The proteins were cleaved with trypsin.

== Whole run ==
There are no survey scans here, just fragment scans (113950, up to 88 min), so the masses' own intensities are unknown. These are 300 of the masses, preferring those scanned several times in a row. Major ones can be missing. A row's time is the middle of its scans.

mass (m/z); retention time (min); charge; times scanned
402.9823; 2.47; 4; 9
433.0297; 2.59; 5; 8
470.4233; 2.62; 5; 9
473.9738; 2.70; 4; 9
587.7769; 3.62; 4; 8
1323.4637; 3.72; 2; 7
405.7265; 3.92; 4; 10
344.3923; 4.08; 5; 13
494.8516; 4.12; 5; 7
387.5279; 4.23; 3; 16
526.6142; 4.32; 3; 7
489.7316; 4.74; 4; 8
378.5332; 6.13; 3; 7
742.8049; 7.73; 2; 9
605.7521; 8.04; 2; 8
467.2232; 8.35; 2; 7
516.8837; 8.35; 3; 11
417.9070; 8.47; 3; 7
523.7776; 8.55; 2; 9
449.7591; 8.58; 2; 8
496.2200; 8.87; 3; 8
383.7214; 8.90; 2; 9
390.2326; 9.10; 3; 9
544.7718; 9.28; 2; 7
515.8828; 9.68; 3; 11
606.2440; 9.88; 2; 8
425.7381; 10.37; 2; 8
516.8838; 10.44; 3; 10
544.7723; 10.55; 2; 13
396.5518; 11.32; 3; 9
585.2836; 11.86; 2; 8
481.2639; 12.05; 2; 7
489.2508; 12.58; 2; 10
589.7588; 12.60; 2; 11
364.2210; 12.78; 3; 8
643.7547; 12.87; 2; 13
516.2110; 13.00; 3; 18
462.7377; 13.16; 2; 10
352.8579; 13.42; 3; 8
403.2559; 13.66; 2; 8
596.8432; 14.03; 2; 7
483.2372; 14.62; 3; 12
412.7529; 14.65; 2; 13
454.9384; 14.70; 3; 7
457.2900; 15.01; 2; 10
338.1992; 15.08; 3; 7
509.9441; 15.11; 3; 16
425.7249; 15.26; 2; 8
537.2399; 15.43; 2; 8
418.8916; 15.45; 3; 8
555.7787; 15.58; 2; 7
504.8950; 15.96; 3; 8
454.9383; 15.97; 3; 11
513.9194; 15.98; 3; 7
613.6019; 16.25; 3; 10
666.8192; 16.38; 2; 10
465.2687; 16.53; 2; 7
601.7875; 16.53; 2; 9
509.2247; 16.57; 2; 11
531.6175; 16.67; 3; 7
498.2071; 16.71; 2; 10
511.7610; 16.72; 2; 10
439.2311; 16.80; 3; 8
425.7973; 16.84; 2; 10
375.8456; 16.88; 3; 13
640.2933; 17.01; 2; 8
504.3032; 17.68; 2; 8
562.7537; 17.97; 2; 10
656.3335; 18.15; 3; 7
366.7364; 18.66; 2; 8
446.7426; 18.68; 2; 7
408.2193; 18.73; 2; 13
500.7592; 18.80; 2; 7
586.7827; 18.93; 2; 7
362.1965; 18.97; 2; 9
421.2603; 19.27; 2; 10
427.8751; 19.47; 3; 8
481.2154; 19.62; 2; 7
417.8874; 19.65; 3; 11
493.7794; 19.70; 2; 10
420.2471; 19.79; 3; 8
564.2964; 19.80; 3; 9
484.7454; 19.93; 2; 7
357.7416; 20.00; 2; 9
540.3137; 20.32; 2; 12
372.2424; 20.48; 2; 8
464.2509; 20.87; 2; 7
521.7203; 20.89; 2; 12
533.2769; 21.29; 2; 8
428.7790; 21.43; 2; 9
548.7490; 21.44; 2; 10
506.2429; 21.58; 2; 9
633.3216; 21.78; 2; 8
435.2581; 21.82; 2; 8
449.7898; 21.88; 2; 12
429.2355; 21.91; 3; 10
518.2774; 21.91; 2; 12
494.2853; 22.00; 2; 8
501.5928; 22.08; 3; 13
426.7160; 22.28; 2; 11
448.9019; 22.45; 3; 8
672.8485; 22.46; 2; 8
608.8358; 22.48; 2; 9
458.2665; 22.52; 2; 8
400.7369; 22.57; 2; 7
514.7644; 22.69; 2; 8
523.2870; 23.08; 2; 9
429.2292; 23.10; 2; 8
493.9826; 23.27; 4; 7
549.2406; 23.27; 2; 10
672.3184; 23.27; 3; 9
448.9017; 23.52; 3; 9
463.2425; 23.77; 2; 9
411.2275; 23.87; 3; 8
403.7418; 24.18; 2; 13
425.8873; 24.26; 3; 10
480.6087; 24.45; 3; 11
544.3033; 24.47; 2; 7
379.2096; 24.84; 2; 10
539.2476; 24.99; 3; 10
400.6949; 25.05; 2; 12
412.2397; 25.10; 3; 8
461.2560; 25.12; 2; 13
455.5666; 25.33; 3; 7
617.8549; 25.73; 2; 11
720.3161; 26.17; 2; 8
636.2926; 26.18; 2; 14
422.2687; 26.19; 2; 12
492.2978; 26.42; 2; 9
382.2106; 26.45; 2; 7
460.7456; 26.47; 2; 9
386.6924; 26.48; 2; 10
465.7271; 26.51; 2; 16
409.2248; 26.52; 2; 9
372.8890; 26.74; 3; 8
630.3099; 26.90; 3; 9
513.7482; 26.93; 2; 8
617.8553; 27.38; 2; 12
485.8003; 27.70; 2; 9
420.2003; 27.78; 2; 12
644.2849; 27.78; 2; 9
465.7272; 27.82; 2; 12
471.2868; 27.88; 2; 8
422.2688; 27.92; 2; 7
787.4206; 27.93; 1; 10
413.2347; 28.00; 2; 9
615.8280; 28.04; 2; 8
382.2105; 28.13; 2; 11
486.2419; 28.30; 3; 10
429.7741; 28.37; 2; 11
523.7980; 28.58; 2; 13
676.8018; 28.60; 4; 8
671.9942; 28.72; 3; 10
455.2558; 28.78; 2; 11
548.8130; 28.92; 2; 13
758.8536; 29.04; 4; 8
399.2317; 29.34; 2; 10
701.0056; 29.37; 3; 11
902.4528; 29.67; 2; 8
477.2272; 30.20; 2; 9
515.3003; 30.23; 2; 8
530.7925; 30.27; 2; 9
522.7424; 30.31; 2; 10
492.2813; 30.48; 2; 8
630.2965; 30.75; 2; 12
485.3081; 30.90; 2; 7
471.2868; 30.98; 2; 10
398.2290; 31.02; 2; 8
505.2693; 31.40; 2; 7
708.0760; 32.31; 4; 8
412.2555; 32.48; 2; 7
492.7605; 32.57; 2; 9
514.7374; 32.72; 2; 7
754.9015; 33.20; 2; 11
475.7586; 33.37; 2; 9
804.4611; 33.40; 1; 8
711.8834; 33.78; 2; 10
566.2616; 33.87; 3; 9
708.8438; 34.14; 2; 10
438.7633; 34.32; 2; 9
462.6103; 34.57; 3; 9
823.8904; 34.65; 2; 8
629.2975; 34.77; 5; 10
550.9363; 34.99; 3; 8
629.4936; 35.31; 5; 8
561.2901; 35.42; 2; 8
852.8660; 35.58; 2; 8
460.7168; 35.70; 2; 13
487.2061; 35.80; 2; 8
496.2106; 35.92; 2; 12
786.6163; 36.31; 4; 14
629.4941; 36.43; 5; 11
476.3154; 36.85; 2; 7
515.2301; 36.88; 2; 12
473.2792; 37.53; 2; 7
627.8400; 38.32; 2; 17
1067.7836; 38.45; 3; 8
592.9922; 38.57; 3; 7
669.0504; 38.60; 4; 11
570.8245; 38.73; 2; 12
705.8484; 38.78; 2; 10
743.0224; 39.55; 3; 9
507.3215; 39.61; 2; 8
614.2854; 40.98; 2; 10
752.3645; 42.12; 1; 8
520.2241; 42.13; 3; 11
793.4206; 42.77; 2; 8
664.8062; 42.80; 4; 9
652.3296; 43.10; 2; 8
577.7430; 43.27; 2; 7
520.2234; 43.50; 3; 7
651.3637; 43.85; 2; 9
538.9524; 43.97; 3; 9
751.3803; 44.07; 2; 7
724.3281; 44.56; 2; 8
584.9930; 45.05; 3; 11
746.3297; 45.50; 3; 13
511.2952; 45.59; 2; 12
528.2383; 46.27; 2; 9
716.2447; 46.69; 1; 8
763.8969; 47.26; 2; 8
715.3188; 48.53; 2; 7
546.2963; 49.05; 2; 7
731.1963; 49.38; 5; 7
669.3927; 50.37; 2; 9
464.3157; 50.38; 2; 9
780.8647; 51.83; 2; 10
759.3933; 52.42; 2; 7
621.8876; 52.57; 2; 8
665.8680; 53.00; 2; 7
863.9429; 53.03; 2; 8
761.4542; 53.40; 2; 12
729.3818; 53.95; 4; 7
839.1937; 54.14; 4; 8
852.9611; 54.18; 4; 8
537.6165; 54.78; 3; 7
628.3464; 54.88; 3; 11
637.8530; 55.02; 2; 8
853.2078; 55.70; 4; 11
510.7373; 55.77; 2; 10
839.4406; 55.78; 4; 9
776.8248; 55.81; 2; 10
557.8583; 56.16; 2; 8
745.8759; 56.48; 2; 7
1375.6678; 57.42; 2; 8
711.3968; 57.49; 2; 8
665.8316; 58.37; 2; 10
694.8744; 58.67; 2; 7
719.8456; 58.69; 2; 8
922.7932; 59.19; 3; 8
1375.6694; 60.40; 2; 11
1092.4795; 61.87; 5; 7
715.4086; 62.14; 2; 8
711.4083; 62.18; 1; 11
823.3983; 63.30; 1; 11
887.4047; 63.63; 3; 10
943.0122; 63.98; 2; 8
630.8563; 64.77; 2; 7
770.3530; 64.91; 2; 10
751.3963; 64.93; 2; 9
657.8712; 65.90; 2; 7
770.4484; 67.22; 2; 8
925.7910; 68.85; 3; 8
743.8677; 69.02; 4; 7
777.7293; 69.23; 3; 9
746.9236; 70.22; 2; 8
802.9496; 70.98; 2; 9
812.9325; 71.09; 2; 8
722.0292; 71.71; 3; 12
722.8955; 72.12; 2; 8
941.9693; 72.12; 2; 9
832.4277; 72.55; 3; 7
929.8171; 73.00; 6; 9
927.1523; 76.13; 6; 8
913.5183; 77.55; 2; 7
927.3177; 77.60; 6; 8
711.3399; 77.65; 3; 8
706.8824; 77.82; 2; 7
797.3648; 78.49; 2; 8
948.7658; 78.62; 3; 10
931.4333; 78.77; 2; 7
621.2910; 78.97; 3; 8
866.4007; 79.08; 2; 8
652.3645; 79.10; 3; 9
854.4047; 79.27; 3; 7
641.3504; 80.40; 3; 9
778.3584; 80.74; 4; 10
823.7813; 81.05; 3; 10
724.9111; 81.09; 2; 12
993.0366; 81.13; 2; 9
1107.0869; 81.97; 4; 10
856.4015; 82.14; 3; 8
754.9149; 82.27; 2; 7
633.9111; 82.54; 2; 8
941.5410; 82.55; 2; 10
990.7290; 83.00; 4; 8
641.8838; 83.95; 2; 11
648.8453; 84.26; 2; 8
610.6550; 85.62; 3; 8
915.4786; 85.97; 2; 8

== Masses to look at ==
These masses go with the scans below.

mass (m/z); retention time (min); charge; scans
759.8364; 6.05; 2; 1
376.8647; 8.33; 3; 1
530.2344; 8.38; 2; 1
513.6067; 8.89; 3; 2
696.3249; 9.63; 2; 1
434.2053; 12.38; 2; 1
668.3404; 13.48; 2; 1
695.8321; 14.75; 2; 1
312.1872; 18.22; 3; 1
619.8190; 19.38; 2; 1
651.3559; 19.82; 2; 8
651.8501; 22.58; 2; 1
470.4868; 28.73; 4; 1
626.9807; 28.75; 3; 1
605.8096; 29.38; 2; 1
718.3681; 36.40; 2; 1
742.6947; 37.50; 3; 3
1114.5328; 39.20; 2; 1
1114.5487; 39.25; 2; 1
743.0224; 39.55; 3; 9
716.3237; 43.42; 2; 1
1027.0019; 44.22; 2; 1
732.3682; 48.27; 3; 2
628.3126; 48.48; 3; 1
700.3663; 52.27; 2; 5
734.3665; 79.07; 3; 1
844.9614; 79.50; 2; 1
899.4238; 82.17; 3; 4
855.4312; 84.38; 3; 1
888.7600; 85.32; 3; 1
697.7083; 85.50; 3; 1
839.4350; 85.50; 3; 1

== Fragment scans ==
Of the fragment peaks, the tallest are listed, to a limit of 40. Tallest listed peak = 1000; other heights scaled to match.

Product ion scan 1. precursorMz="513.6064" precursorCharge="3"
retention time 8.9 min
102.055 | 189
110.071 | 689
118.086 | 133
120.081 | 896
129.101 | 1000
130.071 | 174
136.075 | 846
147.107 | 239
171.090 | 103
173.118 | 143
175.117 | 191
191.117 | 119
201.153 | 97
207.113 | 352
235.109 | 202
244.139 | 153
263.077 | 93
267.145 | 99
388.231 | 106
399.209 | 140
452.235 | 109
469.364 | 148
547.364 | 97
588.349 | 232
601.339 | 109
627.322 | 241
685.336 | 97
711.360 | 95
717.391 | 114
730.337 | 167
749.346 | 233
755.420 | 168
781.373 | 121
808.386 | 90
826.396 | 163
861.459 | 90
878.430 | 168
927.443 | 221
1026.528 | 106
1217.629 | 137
Possible peptides:
  ALHFDTVKDIHSR (prob. 99%)
Labelled peaks:
Imm-H: 110.071
Imm-F: 120.081
y1: 175.117
y2-H2O: 244.139
y3: 399.209
y11+++: 452.235
y5: 627.322
b6: 685.336
y6: 755.420
y10: 1217.629

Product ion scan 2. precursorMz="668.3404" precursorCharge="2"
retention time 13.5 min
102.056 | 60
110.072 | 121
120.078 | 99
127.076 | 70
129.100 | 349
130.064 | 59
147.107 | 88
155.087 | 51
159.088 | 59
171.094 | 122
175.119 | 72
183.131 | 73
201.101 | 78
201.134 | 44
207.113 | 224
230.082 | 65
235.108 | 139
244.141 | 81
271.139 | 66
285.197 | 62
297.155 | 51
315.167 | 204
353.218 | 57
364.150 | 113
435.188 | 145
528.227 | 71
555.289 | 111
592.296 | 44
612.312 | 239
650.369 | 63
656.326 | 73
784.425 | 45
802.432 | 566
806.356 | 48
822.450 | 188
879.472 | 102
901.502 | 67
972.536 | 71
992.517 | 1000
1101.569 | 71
Possible peptides:
  SFEAVPLDSDKK (prob. 90%)
Labelled peaks:
Imm-E: 102.056
Imm-F: 120.078
a2: 207.113
b2: 235.108
b3: 364.150
b4: 435.188
internal PLDSD: 528.227
y5: 592.296
internal PLDSDK: 656.326
y7-H2O: 784.425
y7: 802.432
y8: 901.502
y9: 972.536

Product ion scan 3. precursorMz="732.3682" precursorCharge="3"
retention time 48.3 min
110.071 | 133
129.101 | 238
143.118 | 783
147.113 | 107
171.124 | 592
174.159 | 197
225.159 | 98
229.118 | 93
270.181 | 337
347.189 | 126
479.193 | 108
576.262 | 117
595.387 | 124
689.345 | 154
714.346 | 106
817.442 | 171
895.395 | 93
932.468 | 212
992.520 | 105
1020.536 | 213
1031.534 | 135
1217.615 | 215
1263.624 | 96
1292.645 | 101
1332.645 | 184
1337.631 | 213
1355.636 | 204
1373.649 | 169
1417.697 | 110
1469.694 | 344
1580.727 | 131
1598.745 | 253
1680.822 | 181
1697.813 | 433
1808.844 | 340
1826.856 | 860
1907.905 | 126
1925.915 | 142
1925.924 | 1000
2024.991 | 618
Possible peptides:
  GIVVEVEHDWVDKLNDAEK (prob. 99%)
Labelled peaks:
Imm-H: 110.071
y1-H2O: 129.101
a2: 143.118
y1: 147.113
internal VE: 229.118
b3: 270.181
y3: 347.189
y5: 576.262
y6: 689.345
y7: 817.442
y8: 932.468
y9: 1031.534
y10: 1217.615
y11: 1332.645
y12: 1469.694
y13-H2O: 1580.727
y13: 1598.745
y14: 1697.813
y15-H2O: 1808.844
y15: 1826.856
y16-H2O: 1907.905
y16: 1925.924
y17: 2024.991

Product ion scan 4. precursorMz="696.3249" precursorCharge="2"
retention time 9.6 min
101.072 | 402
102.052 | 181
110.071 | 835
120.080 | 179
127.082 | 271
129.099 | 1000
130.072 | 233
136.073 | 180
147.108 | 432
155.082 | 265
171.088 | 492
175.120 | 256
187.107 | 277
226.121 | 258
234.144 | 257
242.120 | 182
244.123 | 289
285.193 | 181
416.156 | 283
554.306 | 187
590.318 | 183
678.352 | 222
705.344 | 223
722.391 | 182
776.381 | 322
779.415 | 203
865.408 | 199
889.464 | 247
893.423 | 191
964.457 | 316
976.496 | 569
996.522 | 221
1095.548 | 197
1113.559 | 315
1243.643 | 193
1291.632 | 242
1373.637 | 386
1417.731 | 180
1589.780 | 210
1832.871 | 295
Possible peptides:
  DYHSLAN[Deamidated]NLESK (prob. 95%)
Labelled peaks:
Imm-H: 110.071
y2: 234.144
b3: 416.156
y5: 590.318
y6: 705.344
y7: 776.381
y8: 889.464
y9: 976.496
y10-H2O: 1095.548
y10: 1113.559

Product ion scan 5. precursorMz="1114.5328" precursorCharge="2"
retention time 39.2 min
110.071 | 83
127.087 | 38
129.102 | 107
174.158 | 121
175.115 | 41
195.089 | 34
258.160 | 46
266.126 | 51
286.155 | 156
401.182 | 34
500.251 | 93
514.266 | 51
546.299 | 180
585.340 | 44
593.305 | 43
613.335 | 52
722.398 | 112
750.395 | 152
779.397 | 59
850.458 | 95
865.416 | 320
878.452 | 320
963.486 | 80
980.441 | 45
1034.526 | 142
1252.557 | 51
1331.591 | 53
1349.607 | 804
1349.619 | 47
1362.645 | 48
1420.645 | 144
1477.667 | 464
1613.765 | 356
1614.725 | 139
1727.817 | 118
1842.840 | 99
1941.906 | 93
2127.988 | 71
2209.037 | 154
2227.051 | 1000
Possible peptides:
  VWVDLHGAPGSQN[Deamidated]GFDNSGLR selected as M+1 (prob. 90%)
Labelled peaks:
Imm-H: 110.071
internal HG: 195.089
a2: 258.160
internal HGA: 266.126
b2: 286.155
internal WVD: 401.182
b4: 500.251
internal WVDL: 514.266
y5: 546.299
a5: 585.340
b5: 613.335
a6: 722.398
b6: 750.395
a8: 850.458
y8: 865.416
b8: 878.452
y9: 980.441
y12: 1252.557
y13-H2O: 1331.591
y13: 1349.607
b13: 1362.645
y14: 1420.645
y15: 1477.667
y16: 1614.725
y17: 1727.817
y18: 1842.840
y19: 1941.906
y20: 2127.988
prec: 2227.051

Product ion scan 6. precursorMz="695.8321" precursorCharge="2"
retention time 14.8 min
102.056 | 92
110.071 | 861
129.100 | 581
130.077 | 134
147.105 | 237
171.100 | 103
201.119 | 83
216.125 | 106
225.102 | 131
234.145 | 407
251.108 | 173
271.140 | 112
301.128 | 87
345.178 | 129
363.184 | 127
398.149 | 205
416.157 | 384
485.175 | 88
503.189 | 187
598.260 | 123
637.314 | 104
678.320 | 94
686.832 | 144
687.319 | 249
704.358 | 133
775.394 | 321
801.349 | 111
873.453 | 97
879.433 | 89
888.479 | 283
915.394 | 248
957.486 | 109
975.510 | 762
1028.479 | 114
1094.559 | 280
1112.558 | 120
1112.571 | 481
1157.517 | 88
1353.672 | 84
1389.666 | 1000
Relative to scan 4, the neutral mass is about 0.99 Da lighter. Recurring here: that scan's b3 and y2. Shifted by that mass: scan 4's y6 to 704.358, y7 to 775.394, y8 to 888.479, y9 to 975.510, y10 to 1112.571.
Possible peptides:
  DYHSLANNLESK (prob. 99%)
Labelled peaks:
Imm-E: 102.056
Imm-H: 110.071
y2: 234.145
internal YH: 301.128
y3-H2O: 345.178
y3: 363.184
b3-H2O: 398.149
b3: 416.157
b4-H2O: 485.175
b4: 503.189
b5-H2O: 598.260
prec-H2O++: 686.832
y6: 704.358
y7: 775.394
b7: 801.349
y8: 888.479
b8: 915.394
y9: 975.510
b9: 1028.479
y10-H2O: 1094.559
y10: 1112.571
b10: 1157.517

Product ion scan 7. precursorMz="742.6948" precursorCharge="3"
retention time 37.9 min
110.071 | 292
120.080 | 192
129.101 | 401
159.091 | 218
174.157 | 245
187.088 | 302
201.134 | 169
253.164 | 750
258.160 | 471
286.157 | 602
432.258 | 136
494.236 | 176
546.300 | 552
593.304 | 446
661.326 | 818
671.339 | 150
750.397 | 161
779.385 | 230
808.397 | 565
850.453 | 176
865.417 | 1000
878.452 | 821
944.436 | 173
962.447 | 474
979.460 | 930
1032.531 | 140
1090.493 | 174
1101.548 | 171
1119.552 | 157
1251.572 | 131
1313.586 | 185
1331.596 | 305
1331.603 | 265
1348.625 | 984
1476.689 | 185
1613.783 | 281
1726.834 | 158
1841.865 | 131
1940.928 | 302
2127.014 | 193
Possible peptides:
  VWVDLHGAPGSQNGFDNSGLR (prob. 99%)
Labelled peaks:
Imm-H: 110.071
Imm-F: 120.080
Imm-W: 159.091
a2: 258.160
b2: 286.157
y4: 432.258
y5: 546.300
y6: 661.326
b6: 750.397
y7: 808.397
a8: 850.453
y8: 865.417
b8: 878.452
y9-NH3: 962.447
y9: 979.460
b10: 1032.531
y10-NH3: 1090.493
b11-H2O: 1101.548
b11: 1119.552
y12: 1251.572
y13-NH3: 1331.596
y13: 1348.625
y15: 1476.689
y17: 1726.834
y18: 1841.865
y19: 1940.928
y20: 2127.014

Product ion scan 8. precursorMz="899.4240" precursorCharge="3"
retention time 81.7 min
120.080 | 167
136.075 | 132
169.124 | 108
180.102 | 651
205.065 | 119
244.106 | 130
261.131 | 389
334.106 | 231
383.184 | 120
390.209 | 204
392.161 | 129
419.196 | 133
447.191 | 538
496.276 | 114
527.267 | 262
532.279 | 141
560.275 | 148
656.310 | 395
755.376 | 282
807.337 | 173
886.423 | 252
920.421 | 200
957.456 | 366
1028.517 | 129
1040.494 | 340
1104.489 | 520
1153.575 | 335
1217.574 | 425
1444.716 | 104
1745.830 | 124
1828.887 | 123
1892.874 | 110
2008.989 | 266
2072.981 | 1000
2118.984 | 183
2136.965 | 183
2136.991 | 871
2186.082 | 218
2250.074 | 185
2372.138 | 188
Possible peptides:
  IM[Oxidation]GELPFMATENIIM[Dioxidation]AMVEHGASR (prob. 25%)
  IM[Oxidation]GELPFM[Dioxidation]ATENIIMAMVEHGASR (prob. 5%)
  IMGELPFM[Dioxidation]ATENIIM[Oxidation]AMVEHGASR (prob. 5%)
Same sequence; the site is what is uncertain.
Labelled peaks for the leading candidate:
Imm-F: 120.080
internal M[Oxidation]G: 205.065
internal M[Oxidation]GE: 334.106
y4: 390.209
a4: 419.196
b4: 447.191
b5-CH4SO: 496.276
y5: 527.267
a5: 532.279
b5: 560.275
y6: 656.310
y7: 755.376
y8: 886.423
y9: 957.456
y17: 1892.874
y19-H2O: 2118.984
y19: 2136.991
y20: 2250.074

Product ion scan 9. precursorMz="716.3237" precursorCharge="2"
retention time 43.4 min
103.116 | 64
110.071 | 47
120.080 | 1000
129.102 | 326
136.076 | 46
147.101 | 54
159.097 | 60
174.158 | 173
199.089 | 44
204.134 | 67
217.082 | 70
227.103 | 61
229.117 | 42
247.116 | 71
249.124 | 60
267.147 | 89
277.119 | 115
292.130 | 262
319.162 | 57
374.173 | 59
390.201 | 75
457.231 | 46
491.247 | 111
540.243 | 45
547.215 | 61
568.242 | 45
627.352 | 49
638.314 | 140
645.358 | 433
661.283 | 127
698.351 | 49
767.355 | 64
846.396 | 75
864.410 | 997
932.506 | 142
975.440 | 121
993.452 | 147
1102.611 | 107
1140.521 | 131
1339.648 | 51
Possible peptides:
  SGFFEPEFTADGK (prob. 99%)
Labelled peaks:
Imm-F: 120.080
y1-H2O: 129.102
y2: 204.134
internal EP: 227.103
internal FT: 249.124
internal FE: 277.119
b3: 292.130
y3: 319.162
internal FEP: 374.173
y4: 390.201
y5: 491.247
a5: 540.243
b5: 568.242
y6: 638.314
internal PEFTAD: 661.283
y7: 767.355
y8-H2O: 846.396
y8: 864.410
y9-H2O: 975.440
y9: 993.452
y10: 1140.521

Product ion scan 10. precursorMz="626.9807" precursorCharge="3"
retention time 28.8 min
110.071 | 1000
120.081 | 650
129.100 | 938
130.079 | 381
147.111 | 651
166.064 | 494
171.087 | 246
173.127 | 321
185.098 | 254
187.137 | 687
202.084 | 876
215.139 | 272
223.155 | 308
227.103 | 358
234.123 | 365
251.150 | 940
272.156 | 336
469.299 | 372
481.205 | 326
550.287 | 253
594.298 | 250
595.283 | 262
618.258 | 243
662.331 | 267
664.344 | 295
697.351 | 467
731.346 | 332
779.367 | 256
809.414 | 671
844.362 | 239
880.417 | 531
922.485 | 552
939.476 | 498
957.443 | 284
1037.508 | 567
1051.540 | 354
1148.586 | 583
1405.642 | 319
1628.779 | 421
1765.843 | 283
Possible peptides:
  LHVEDHPELFADDTIK (prob. 99%)
Labelled peaks:
Imm-H: 110.071
Imm-F: 120.081
y1: 147.111
internal TI: 215.139
a2: 223.155
internal PE: 227.103
b2: 251.150
internal HVED: 481.205
b5: 594.298
y6: 662.331
b6: 731.346
y7: 809.414
y8: 922.485
b8: 957.443
y9: 1051.540
y10: 1148.586
y14: 1628.779
y15: 1765.843

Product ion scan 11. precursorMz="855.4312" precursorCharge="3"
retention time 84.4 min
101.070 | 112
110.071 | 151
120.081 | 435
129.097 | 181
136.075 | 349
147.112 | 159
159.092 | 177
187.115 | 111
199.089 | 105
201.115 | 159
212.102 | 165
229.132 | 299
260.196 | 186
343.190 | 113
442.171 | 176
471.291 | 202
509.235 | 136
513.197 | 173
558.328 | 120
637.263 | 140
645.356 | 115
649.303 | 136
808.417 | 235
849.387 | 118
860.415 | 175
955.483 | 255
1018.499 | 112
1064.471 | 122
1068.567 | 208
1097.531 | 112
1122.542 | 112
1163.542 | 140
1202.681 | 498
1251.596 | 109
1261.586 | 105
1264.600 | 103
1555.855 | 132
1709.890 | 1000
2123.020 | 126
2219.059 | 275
Possible peptides:
  W[Dioxidation]IM[Oxidation]AVAESQVFSVLFYSSPNLK (prob. 85%)
Labelled peaks:
Imm-Q: 101.070
Imm-F: 120.081
Imm-Y: 136.075
y1: 147.112
Imm-W: 159.092
y2: 260.196
y4: 471.291
y5: 558.328
y6: 645.356
b5: 649.303
y7: 808.417
b7: 849.387
y8: 955.483
b9: 1064.471
y9: 1068.567
b10: 1163.542

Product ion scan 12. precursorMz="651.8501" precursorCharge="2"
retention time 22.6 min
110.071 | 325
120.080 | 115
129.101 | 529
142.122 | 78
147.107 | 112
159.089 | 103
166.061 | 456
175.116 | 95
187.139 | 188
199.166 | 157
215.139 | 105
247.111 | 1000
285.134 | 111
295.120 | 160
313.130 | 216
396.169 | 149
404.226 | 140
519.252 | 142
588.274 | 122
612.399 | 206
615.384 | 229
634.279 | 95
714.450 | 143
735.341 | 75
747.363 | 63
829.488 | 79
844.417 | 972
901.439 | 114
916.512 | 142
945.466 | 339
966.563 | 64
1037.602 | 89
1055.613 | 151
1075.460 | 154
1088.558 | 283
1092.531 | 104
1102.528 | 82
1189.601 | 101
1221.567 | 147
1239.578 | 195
Possible peptides:
  LTGN[Deamidated]SDVGGLQIK (prob. 90%)
Labelled peaks:
y1-H2O: 129.101
b2: 215.139
y6: 615.384
y7: 714.450
y8: 829.488
y9: 916.512
y11: 1088.558
y12: 1189.601

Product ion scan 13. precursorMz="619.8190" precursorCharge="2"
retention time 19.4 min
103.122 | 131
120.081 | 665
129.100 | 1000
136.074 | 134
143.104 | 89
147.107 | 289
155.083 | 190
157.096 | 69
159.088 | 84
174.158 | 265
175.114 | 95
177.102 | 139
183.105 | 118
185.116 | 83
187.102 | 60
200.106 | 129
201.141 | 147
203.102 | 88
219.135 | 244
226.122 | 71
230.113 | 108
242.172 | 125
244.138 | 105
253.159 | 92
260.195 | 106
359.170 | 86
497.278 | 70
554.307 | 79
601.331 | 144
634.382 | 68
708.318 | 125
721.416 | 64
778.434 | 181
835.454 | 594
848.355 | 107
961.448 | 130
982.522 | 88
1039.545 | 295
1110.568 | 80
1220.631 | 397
Possible peptides:
  QAGFGGSSSSILK (prob. 90%)
Labelled peaks:
Imm-F: 120.081
b2: 200.106
y2: 260.195
y6: 634.382
y7: 721.416
y8: 778.434
y9: 835.454
b10-H2O: 848.355
b11-H2O: 961.448
y10: 982.522
y11: 1039.545
y12: 1110.568

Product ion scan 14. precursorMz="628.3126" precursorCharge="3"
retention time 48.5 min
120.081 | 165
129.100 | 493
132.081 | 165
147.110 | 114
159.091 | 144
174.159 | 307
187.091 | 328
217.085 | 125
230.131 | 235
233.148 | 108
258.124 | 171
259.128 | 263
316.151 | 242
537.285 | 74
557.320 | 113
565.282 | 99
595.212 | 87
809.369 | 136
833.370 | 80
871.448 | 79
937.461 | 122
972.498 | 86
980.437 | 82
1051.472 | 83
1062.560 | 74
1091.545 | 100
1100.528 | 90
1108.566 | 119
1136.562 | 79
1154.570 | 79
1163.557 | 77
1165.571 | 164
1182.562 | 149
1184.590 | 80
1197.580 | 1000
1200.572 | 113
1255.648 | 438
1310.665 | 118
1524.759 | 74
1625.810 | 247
Possible peptides:
  AWTDVLPYKDAEEFAK (prob. 99%)
Labelled peaks:
Imm-F: 120.081
Imm-W: 159.091
a2: 230.131
b2: 258.124
internal TDV: 316.151
y7: 809.369
y8: 937.461
y9: 1100.528
y10: 1197.580
y11: 1310.665
y13: 1524.759
y14: 1625.810

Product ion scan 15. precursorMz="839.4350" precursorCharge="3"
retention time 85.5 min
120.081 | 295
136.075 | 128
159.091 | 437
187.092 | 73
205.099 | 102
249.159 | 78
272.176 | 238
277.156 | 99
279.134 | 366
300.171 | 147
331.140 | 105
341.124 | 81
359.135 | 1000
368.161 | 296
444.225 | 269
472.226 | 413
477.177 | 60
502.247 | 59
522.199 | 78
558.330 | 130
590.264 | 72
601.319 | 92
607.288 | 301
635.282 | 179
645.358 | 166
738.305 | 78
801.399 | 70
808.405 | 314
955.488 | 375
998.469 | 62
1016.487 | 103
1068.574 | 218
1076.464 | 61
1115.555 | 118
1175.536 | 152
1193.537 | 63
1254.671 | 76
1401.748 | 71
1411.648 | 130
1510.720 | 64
Relative to scan 11, this peptide measures about 47.99 Da lighter. Shared peaks include scan 11's y5, y6, y8 and y9. Shifted by that mass: scan 11's b5 to 601.319, b7 to 801.399, b9 to 1016.487, b10 to 1115.555.
Possible peptides:
  WIMAVAESQVFSVLFYSSPNLK (prob. 99%)
Labelled peaks:
Imm-F: 120.081
Imm-Y: 136.075
Imm-W: 159.091
a2: 272.176
b2: 300.171
b4: 502.247
y5: 558.330
b5: 601.319
y6: 645.358
b7: 801.399
y8: 955.488
b9-H2O: 998.469
b9: 1016.487
y9: 1068.574
b10: 1115.555
y11: 1254.671
y12: 1401.748

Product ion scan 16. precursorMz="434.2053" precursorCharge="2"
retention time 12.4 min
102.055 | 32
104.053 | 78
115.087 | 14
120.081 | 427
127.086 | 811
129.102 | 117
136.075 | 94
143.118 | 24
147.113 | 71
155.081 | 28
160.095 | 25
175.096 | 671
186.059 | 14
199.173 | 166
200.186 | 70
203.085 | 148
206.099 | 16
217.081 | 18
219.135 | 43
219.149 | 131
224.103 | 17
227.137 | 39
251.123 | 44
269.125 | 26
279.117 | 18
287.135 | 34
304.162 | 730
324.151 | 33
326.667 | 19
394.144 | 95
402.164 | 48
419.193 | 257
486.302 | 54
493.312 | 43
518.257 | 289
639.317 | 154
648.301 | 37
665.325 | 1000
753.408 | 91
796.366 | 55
Possible peptides:
  AMFVDER (prob. 99%)
Labelled peaks:
Imm-E: 102.055
Imm-M: 104.053
Imm-F: 120.081
b2: 203.085
internal MF-CO: 251.123
internal MF: 279.117
y2-NH3: 287.135
y2: 304.162
y3-NH3: 402.164
y3: 419.193
y4: 518.257
y5-NH3: 648.301
y5: 665.325
y6: 796.366

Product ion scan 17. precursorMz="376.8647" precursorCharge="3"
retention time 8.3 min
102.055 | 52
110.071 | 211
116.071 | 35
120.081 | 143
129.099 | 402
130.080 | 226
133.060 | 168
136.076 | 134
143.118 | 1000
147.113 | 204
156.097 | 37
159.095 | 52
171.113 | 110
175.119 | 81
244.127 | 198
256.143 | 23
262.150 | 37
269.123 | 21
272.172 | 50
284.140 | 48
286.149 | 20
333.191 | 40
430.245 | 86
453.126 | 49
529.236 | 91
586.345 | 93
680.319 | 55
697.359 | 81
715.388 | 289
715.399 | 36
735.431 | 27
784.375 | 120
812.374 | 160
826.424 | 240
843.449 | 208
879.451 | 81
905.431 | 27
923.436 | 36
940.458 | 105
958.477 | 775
Possible peptides:
  GLDQERPWK (prob. 99%)
Labelled peaks:
Imm-E: 102.055
a2: 143.118
y1: 147.113
b2: 171.113
internal PW-CO: 256.143
internal PW: 284.140
internal ER: 286.149
y2: 333.191
y3: 430.245
internal DQER: 529.236
y4: 586.345
y5: 715.388
y6-NH3: 826.424
y6: 843.449
y7-H2O: 940.458
y7: 958.477

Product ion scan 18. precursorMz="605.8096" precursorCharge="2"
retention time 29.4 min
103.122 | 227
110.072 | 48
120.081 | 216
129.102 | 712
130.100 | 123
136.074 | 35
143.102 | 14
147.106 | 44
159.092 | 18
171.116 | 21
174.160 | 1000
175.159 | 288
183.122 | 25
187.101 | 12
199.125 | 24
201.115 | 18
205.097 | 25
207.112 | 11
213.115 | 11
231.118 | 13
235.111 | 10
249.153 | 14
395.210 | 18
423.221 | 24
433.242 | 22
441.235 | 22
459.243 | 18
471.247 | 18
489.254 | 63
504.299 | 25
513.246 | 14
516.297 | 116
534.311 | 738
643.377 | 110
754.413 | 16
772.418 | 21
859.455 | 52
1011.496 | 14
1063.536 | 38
Possible peptides:
  FGFSEPIASQK (prob. 90%)
Labelled peaks:
Imm-F: 120.081
y1-H2O: 129.102
b2: 205.097
y4: 433.242
y6: 643.377
y7-H2O: 754.413
y7: 772.418
y8: 859.455
y10: 1063.536

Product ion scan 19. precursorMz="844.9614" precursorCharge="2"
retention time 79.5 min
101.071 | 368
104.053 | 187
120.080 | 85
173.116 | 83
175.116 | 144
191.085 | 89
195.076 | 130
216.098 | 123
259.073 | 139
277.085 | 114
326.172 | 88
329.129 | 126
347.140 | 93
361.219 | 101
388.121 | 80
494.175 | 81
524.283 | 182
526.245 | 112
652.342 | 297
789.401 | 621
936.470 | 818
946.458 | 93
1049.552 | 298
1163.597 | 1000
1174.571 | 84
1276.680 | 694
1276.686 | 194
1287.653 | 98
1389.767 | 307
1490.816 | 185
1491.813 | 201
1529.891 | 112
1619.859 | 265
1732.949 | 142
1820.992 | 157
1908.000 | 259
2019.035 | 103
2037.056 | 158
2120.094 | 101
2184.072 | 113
Possible peptides:
  LEGIINIFHQYSVR (prob. 99%)
Labelled peaks:
Imm-Q: 101.071
Imm-F: 120.080
y3: 361.219
y4: 524.283
y5: 652.342
y6: 789.401
y7: 936.470
y8: 1049.552
y9: 1163.597
y10: 1276.680
y11: 1389.767

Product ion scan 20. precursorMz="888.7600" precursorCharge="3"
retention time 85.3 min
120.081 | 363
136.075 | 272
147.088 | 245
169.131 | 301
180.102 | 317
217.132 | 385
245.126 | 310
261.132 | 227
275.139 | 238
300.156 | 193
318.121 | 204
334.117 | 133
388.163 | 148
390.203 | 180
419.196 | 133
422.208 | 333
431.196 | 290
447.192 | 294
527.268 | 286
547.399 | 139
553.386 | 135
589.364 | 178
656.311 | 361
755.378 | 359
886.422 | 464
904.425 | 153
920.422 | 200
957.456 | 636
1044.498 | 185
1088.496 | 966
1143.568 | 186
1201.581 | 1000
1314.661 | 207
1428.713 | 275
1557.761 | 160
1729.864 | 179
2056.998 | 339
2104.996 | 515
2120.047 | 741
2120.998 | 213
Possible peptides:
  IM[Oxidation]GELPFMATENIIMAMVEHGASR (prob. 70%)
  IMGELPFM[Oxidation]ATENIIMAMVEHGASR (prob. 30%)
Same sequence; the site is what is uncertain.
Labelled peaks for the leading candidate:
Imm-F: 120.081
y2-NH3: 245.126
internal GEL: 300.156
y4: 390.203
a4: 419.196
internal AMVE: 431.196
b4: 447.192
y5: 527.268
y6: 656.311
y7: 755.378
y8: 886.422
y9: 957.456
y19-NH3++: 1044.498
y10: 1088.496
y11: 1201.581
y12: 1314.661
y13: 1428.713
y14: 1557.761
y19: 2104.996
b19-NH3: 2120.998

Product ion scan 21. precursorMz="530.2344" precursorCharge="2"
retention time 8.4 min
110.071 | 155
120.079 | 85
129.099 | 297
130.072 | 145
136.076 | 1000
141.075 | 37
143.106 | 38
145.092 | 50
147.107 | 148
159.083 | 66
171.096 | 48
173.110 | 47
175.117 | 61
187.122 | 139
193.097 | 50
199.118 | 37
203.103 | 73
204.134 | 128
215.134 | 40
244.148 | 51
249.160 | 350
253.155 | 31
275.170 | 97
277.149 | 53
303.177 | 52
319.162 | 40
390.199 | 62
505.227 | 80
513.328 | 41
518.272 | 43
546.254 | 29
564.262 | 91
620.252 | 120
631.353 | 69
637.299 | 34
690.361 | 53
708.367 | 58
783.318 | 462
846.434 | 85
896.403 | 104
Possible peptides:
  YLYDDDAGK (prob. 99%)
Labelled peaks:
Imm-Y: 136.076
y2: 204.134
a2: 249.160
y3: 275.170
y4: 390.199
y5: 505.227
y6: 620.252
y7: 783.318
y8: 896.403

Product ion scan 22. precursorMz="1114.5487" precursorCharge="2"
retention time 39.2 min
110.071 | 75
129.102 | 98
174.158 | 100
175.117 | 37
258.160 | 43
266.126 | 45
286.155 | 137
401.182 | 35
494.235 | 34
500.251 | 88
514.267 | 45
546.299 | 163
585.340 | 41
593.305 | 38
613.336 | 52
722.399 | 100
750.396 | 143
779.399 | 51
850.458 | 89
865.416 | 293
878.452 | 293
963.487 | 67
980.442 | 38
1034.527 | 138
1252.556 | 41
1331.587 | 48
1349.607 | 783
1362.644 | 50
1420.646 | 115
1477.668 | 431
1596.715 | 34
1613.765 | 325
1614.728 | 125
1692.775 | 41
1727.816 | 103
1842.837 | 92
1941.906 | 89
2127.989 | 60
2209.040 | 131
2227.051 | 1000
Possible peptides:
  VWVDLHGAPGSQN[Deamidated]GFDNSGLR selected as M+1 (prob. 90%)
Labelled peaks:
Imm-H: 110.071
y1: 175.117
a2: 258.160
internal HGA: 266.126
b2: 286.155
internal WVD: 401.182
b4: 500.251
internal WVDL: 514.267
y5: 546.299
a5: 585.340
b5: 613.336
a6: 722.399
b6: 750.396
a8: 850.458
y8: 865.416
b8: 878.452
y9: 980.442
y12: 1252.556
y13-H2O: 1331.587
y13: 1349.607
b13: 1362.644
y14: 1420.646
y15: 1477.668
y16-H2O: 1596.715
y16: 1614.728
y17: 1727.816
y18: 1842.837
y19: 1941.906
y20: 2127.989
prec: 2227.051

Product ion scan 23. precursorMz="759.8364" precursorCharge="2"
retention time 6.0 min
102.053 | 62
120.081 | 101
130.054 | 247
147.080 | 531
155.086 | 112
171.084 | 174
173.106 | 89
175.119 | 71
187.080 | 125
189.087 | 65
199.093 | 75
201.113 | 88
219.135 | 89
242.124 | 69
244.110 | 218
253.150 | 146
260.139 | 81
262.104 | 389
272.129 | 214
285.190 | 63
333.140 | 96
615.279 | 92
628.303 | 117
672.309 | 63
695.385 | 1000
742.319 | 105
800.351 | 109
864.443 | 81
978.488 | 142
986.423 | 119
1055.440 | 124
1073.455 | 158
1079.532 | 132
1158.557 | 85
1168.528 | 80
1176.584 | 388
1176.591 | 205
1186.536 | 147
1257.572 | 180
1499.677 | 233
Possible peptides:
  GKDNAEGQGESLADQ (prob. 90%)
Labelled peaks:
y2: 262.104
y3: 333.140
b6: 615.279
b8: 800.351
b10: 986.423
b11-H2O: 1055.440
b11: 1073.455
b12-H2O: 1168.528
b12: 1186.536
b13: 1257.572

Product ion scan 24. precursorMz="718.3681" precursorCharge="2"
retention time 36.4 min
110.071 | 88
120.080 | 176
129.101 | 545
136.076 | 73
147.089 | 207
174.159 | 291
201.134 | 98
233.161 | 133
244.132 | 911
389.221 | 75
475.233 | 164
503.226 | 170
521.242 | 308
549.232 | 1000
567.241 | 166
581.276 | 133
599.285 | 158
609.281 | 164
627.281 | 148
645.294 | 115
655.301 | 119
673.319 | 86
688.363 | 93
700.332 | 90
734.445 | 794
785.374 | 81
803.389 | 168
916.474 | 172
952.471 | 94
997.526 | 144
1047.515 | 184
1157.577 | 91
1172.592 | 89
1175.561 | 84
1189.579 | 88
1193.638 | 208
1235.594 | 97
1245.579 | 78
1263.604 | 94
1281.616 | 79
Possible peptides:
  LFQMLDTQQSPK (prob. 90%)
Labelled peaks:
Imm-F: 120.080
y1-H2O: 129.101
b3: 389.221
y6: 688.363
y7-H2O: 785.374
y7: 803.389
y8: 916.474
y9: 1047.515

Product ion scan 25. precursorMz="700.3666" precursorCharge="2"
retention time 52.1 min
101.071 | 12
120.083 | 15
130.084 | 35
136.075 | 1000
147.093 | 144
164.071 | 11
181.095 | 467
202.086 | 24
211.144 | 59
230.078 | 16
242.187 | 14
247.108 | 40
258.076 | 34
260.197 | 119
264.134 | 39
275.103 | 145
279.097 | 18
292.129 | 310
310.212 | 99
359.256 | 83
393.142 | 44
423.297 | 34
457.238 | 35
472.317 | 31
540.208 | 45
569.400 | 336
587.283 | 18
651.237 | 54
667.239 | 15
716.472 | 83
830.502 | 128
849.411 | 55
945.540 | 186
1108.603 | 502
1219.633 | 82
Possible peptides:
  YQYDNFPLVLK (prob. 99%)
Labelled peaks:
Imm-Q: 101.071
Imm-F: 120.083
y1-NH3: 130.084
Imm-Y: 136.075
internal PL: 211.144
internal DN: 230.078
y2-H2O: 242.187
y2: 260.197
a2: 264.134
b2-NH3: 275.103
internal YD: 279.097
b2: 292.129
internal PLV: 310.212
internal YDN: 393.142
internal PLVL: 423.297
internal YDNF: 540.208
y5: 569.400
b5-NH3: 667.239
y6: 716.472
y8: 945.540
y9: 1108.603
y10-NH3: 1219.633

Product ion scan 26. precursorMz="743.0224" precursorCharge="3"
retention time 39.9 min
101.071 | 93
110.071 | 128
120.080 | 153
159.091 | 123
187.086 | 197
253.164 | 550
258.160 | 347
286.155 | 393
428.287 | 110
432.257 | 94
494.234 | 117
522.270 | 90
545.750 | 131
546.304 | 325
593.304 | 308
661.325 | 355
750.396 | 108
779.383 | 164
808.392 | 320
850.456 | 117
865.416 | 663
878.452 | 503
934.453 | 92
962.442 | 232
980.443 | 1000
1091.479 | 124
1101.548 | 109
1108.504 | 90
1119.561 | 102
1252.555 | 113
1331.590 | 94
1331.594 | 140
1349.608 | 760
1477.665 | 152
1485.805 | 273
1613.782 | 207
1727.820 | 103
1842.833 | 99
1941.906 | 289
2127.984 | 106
Compared with scan 7, this peptide measures about 0.98 Da heavier. The peaks in common include that scan's b6, b8, b11, y4, y5, y6, y7 and y8. Shifted by that mass: that scan's y9 to 980.443, y12 to 1252.555, y13 to 1349.608, y15 to 1477.665, y17 to 1727.820.
Possible peptides:
  VWVDLHGAPGSQN[Deamidated]GFDNSGLR (prob. 99%)
Labelled peaks:
Imm-Q: 101.071
Imm-H: 110.071
Imm-F: 120.080
Imm-W: 159.091
a2: 258.160
b2: 286.155
y4: 432.257
y10-H2O++: 545.750
y5: 546.304
y6: 661.325
b6: 750.396
y7: 808.392
a8: 850.456
y8: 865.416
b8: 878.452
y9-H2O: 962.442
y9: 980.443
y10-NH3: 1091.479
b11-H2O: 1101.548
y10: 1108.504
b11: 1119.561
y12: 1252.555
y13-H2O: 1331.594
y13: 1349.608
y15: 1477.665
y17: 1727.820
y18: 1842.833
y19: 1941.906
y20: 2127.984

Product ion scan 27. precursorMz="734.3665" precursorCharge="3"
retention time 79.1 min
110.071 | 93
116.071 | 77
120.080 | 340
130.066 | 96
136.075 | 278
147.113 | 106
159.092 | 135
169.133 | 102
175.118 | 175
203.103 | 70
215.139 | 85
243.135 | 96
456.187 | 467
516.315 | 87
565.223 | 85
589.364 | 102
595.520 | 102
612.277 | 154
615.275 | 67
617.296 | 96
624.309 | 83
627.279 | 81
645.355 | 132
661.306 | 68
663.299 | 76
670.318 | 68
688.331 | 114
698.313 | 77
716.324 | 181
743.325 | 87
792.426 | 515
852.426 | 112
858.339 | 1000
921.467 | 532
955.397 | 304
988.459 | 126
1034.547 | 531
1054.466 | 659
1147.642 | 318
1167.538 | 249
Possible peptides:
  RNPEDMDPVILEFEELVR (prob. 99%)
Labelled peaks:
Imm-F: 120.080
y1: 175.118
internal LE-CO: 215.139
internal LE: 243.135
y4: 516.315
b5: 612.277
y5: 645.355
b6: 743.325
y6: 792.426
b7: 858.339
y7: 921.467
b8: 955.397
y8: 1034.547
b9: 1054.466
y9: 1147.642
b10: 1167.538

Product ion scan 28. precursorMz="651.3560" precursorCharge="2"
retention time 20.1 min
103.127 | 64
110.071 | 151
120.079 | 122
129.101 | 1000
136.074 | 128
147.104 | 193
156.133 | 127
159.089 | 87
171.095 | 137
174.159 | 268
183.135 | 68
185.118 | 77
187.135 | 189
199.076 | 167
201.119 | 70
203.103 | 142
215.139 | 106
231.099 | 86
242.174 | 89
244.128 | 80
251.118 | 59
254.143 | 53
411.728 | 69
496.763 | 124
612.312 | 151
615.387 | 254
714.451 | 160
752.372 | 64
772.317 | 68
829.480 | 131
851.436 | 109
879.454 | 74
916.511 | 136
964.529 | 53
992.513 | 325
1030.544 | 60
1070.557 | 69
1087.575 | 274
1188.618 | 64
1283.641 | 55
Compared with scan 12, the neutral mass is about 0.99 Da lighter. Shared peaks include scan 12's b2, y6, y7, y8 and y9. Moved by the same mass: that scan's y11 to 1087.575, y12 to 1188.618.
Possible peptides:
  LTGNSDVGGLQIK (prob. 99%)
Labelled peaks:
y1-H2O: 129.101
b2: 215.139
y6: 615.387
y7: 714.451
y8: 829.480
y9: 916.511
y10: 1030.544
y11-NH3: 1070.557
y11: 1087.575
y12: 1188.618

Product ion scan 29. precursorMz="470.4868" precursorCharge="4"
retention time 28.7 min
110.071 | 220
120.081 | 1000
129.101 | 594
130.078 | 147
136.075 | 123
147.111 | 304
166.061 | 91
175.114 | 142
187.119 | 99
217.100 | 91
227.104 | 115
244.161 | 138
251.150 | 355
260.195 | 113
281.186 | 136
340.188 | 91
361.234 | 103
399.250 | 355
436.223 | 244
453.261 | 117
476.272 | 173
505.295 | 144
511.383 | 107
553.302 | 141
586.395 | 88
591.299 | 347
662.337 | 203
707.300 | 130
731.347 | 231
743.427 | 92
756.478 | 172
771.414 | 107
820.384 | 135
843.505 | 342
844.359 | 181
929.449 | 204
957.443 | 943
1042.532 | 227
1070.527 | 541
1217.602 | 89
Same neutral mass as scan 10, in a different charge state and at about the same time. The peaks in common include scan 10's b2, b6, b8, y1 and y6.
Possible peptides:
  LHVEDHPELFADDTIK (prob. 99%)
Labelled peaks:
Imm-H: 110.071
Imm-F: 120.081
y1-H2O: 129.101
y1: 147.111
internal PE: 227.104
b2: 251.150
y2: 260.195
internal PEL: 340.188
y4: 476.272
y5: 591.299
y6: 662.337
b6: 731.347
a8: 929.449
b8: 957.443
a9: 1042.532
b9: 1070.527
b10: 1217.602

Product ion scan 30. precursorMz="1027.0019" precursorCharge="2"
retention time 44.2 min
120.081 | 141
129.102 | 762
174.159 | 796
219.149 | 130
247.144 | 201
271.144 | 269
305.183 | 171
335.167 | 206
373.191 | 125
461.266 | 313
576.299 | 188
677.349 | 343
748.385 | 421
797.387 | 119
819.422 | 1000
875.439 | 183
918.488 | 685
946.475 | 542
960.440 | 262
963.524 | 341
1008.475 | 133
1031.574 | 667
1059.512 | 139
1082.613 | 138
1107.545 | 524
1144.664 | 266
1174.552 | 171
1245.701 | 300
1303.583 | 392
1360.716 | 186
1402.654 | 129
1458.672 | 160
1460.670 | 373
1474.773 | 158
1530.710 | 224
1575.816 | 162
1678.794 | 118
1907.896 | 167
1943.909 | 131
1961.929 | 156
Possible peptides:
  AAGYDTNDTLLVAATDGVGTK (prob. 90%)
Labelled peaks:
y1-H2O: 129.102
y3: 305.183
y5: 461.266
y6: 576.299
y7: 677.349
y8: 748.385
y9: 819.422
y10: 918.488
y11: 1031.574
y12: 1144.664
y13: 1245.701
y14: 1360.716
b15-NH3: 1460.670
y15: 1474.773
y16: 1575.816

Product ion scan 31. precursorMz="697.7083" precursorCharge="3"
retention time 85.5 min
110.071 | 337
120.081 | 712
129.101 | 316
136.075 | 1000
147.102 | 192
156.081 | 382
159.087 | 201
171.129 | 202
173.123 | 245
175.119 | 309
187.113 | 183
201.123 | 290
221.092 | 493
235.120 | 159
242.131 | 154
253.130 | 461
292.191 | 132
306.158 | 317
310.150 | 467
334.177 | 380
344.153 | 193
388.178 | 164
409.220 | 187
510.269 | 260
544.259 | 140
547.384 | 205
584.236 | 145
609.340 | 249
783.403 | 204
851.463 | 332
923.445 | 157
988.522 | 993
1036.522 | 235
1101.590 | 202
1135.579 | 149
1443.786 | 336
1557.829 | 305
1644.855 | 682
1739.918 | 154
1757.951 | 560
Possible peptides:
  YGIISVDDLIHEIITVGPH (prob. 90%)
Labelled peaks:
Imm-H: 110.071
Imm-Y: 136.075
internal IS: 201.123
b2: 221.092
y2-H2O: 235.120
y2: 253.130
y3: 310.150
b3: 334.177
y4: 409.220
y5: 510.269
y14: 1557.829
y15: 1644.855
y16: 1757.951

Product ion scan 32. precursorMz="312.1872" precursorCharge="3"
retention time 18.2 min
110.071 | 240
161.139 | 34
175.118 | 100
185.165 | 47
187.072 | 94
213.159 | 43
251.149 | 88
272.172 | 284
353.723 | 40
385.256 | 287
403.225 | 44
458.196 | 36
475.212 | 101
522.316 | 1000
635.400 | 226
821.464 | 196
Possible peptides:
  IDALHLPR (prob. 99%)
Labelled peaks:
Imm-H: 110.071
y1: 175.118
internal DA: 187.072
internal LH: 251.149
y2: 272.172
y6++: 353.723
y3: 385.256
y4: 522.316
y5: 635.400
y7: 821.464

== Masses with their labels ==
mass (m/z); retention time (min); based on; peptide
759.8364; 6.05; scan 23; GKDNAEGQGESLADQ
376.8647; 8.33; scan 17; GLDQERPWK
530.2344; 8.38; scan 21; YLYDDDAGK
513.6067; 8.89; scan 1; ALHFDTVKDIHSR
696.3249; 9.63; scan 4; DYHSLAN[Deamidated]NLESK
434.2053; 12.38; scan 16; AMFVDER
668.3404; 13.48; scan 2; SFEAVPLDSDKK
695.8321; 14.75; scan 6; DYHSLANNLESK
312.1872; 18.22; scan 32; IDALHLPR
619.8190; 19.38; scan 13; QAGFGGSSSSILK
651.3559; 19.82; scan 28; LTGNSDVGGLQIK
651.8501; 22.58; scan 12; LTGN[Deamidated]SDVGGLQIK
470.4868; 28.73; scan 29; LHVEDHPELFADDTIK
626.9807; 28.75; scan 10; LHVEDHPELFADDTIK
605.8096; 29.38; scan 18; FGFSEPIASQK
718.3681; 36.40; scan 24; LFQMLDTQQSPK
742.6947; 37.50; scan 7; VWVDLHGAPGSQNGFDNSGLR
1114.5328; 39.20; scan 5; VWVDLHGAPGSQN[Deamidated]GFDNSGLR selected as M+1
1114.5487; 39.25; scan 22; VWVDLHGAPGSQN[Deamidated]GFDNSGLR selected as M+1
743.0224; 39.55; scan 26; VWVDLHGAPGSQN[Deamidated]GFDNSGLR
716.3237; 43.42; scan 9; SGFFEPEFTADGK
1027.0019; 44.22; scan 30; AAGYDTNDTLLVAATDGVGTK
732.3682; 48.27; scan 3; GIVVEVEHDWVDKLNDAEK
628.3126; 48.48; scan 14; AWTDVLPYKDAEEFAK
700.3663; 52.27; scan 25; YQYDNFPLVLK
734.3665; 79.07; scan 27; RNPEDMDPVILEFEELVR
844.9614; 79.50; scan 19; LEGIINIFHQYSVR
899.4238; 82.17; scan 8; IM[Oxidation]GELPFMATENIIM[Dioxidation]AMVEHGASR (only a guess)
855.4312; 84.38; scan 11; W[Dioxidation]IM[Oxidation]AVAESQVFSVLFYSSPNLK
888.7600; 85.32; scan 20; IM[Oxidation]GELPFMATENIIMAMVEHGASR (site uncertain)
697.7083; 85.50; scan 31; YGIISVDDLIHEIITVGPH
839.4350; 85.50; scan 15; WIMAVAESQVFSVLFYSSPNLK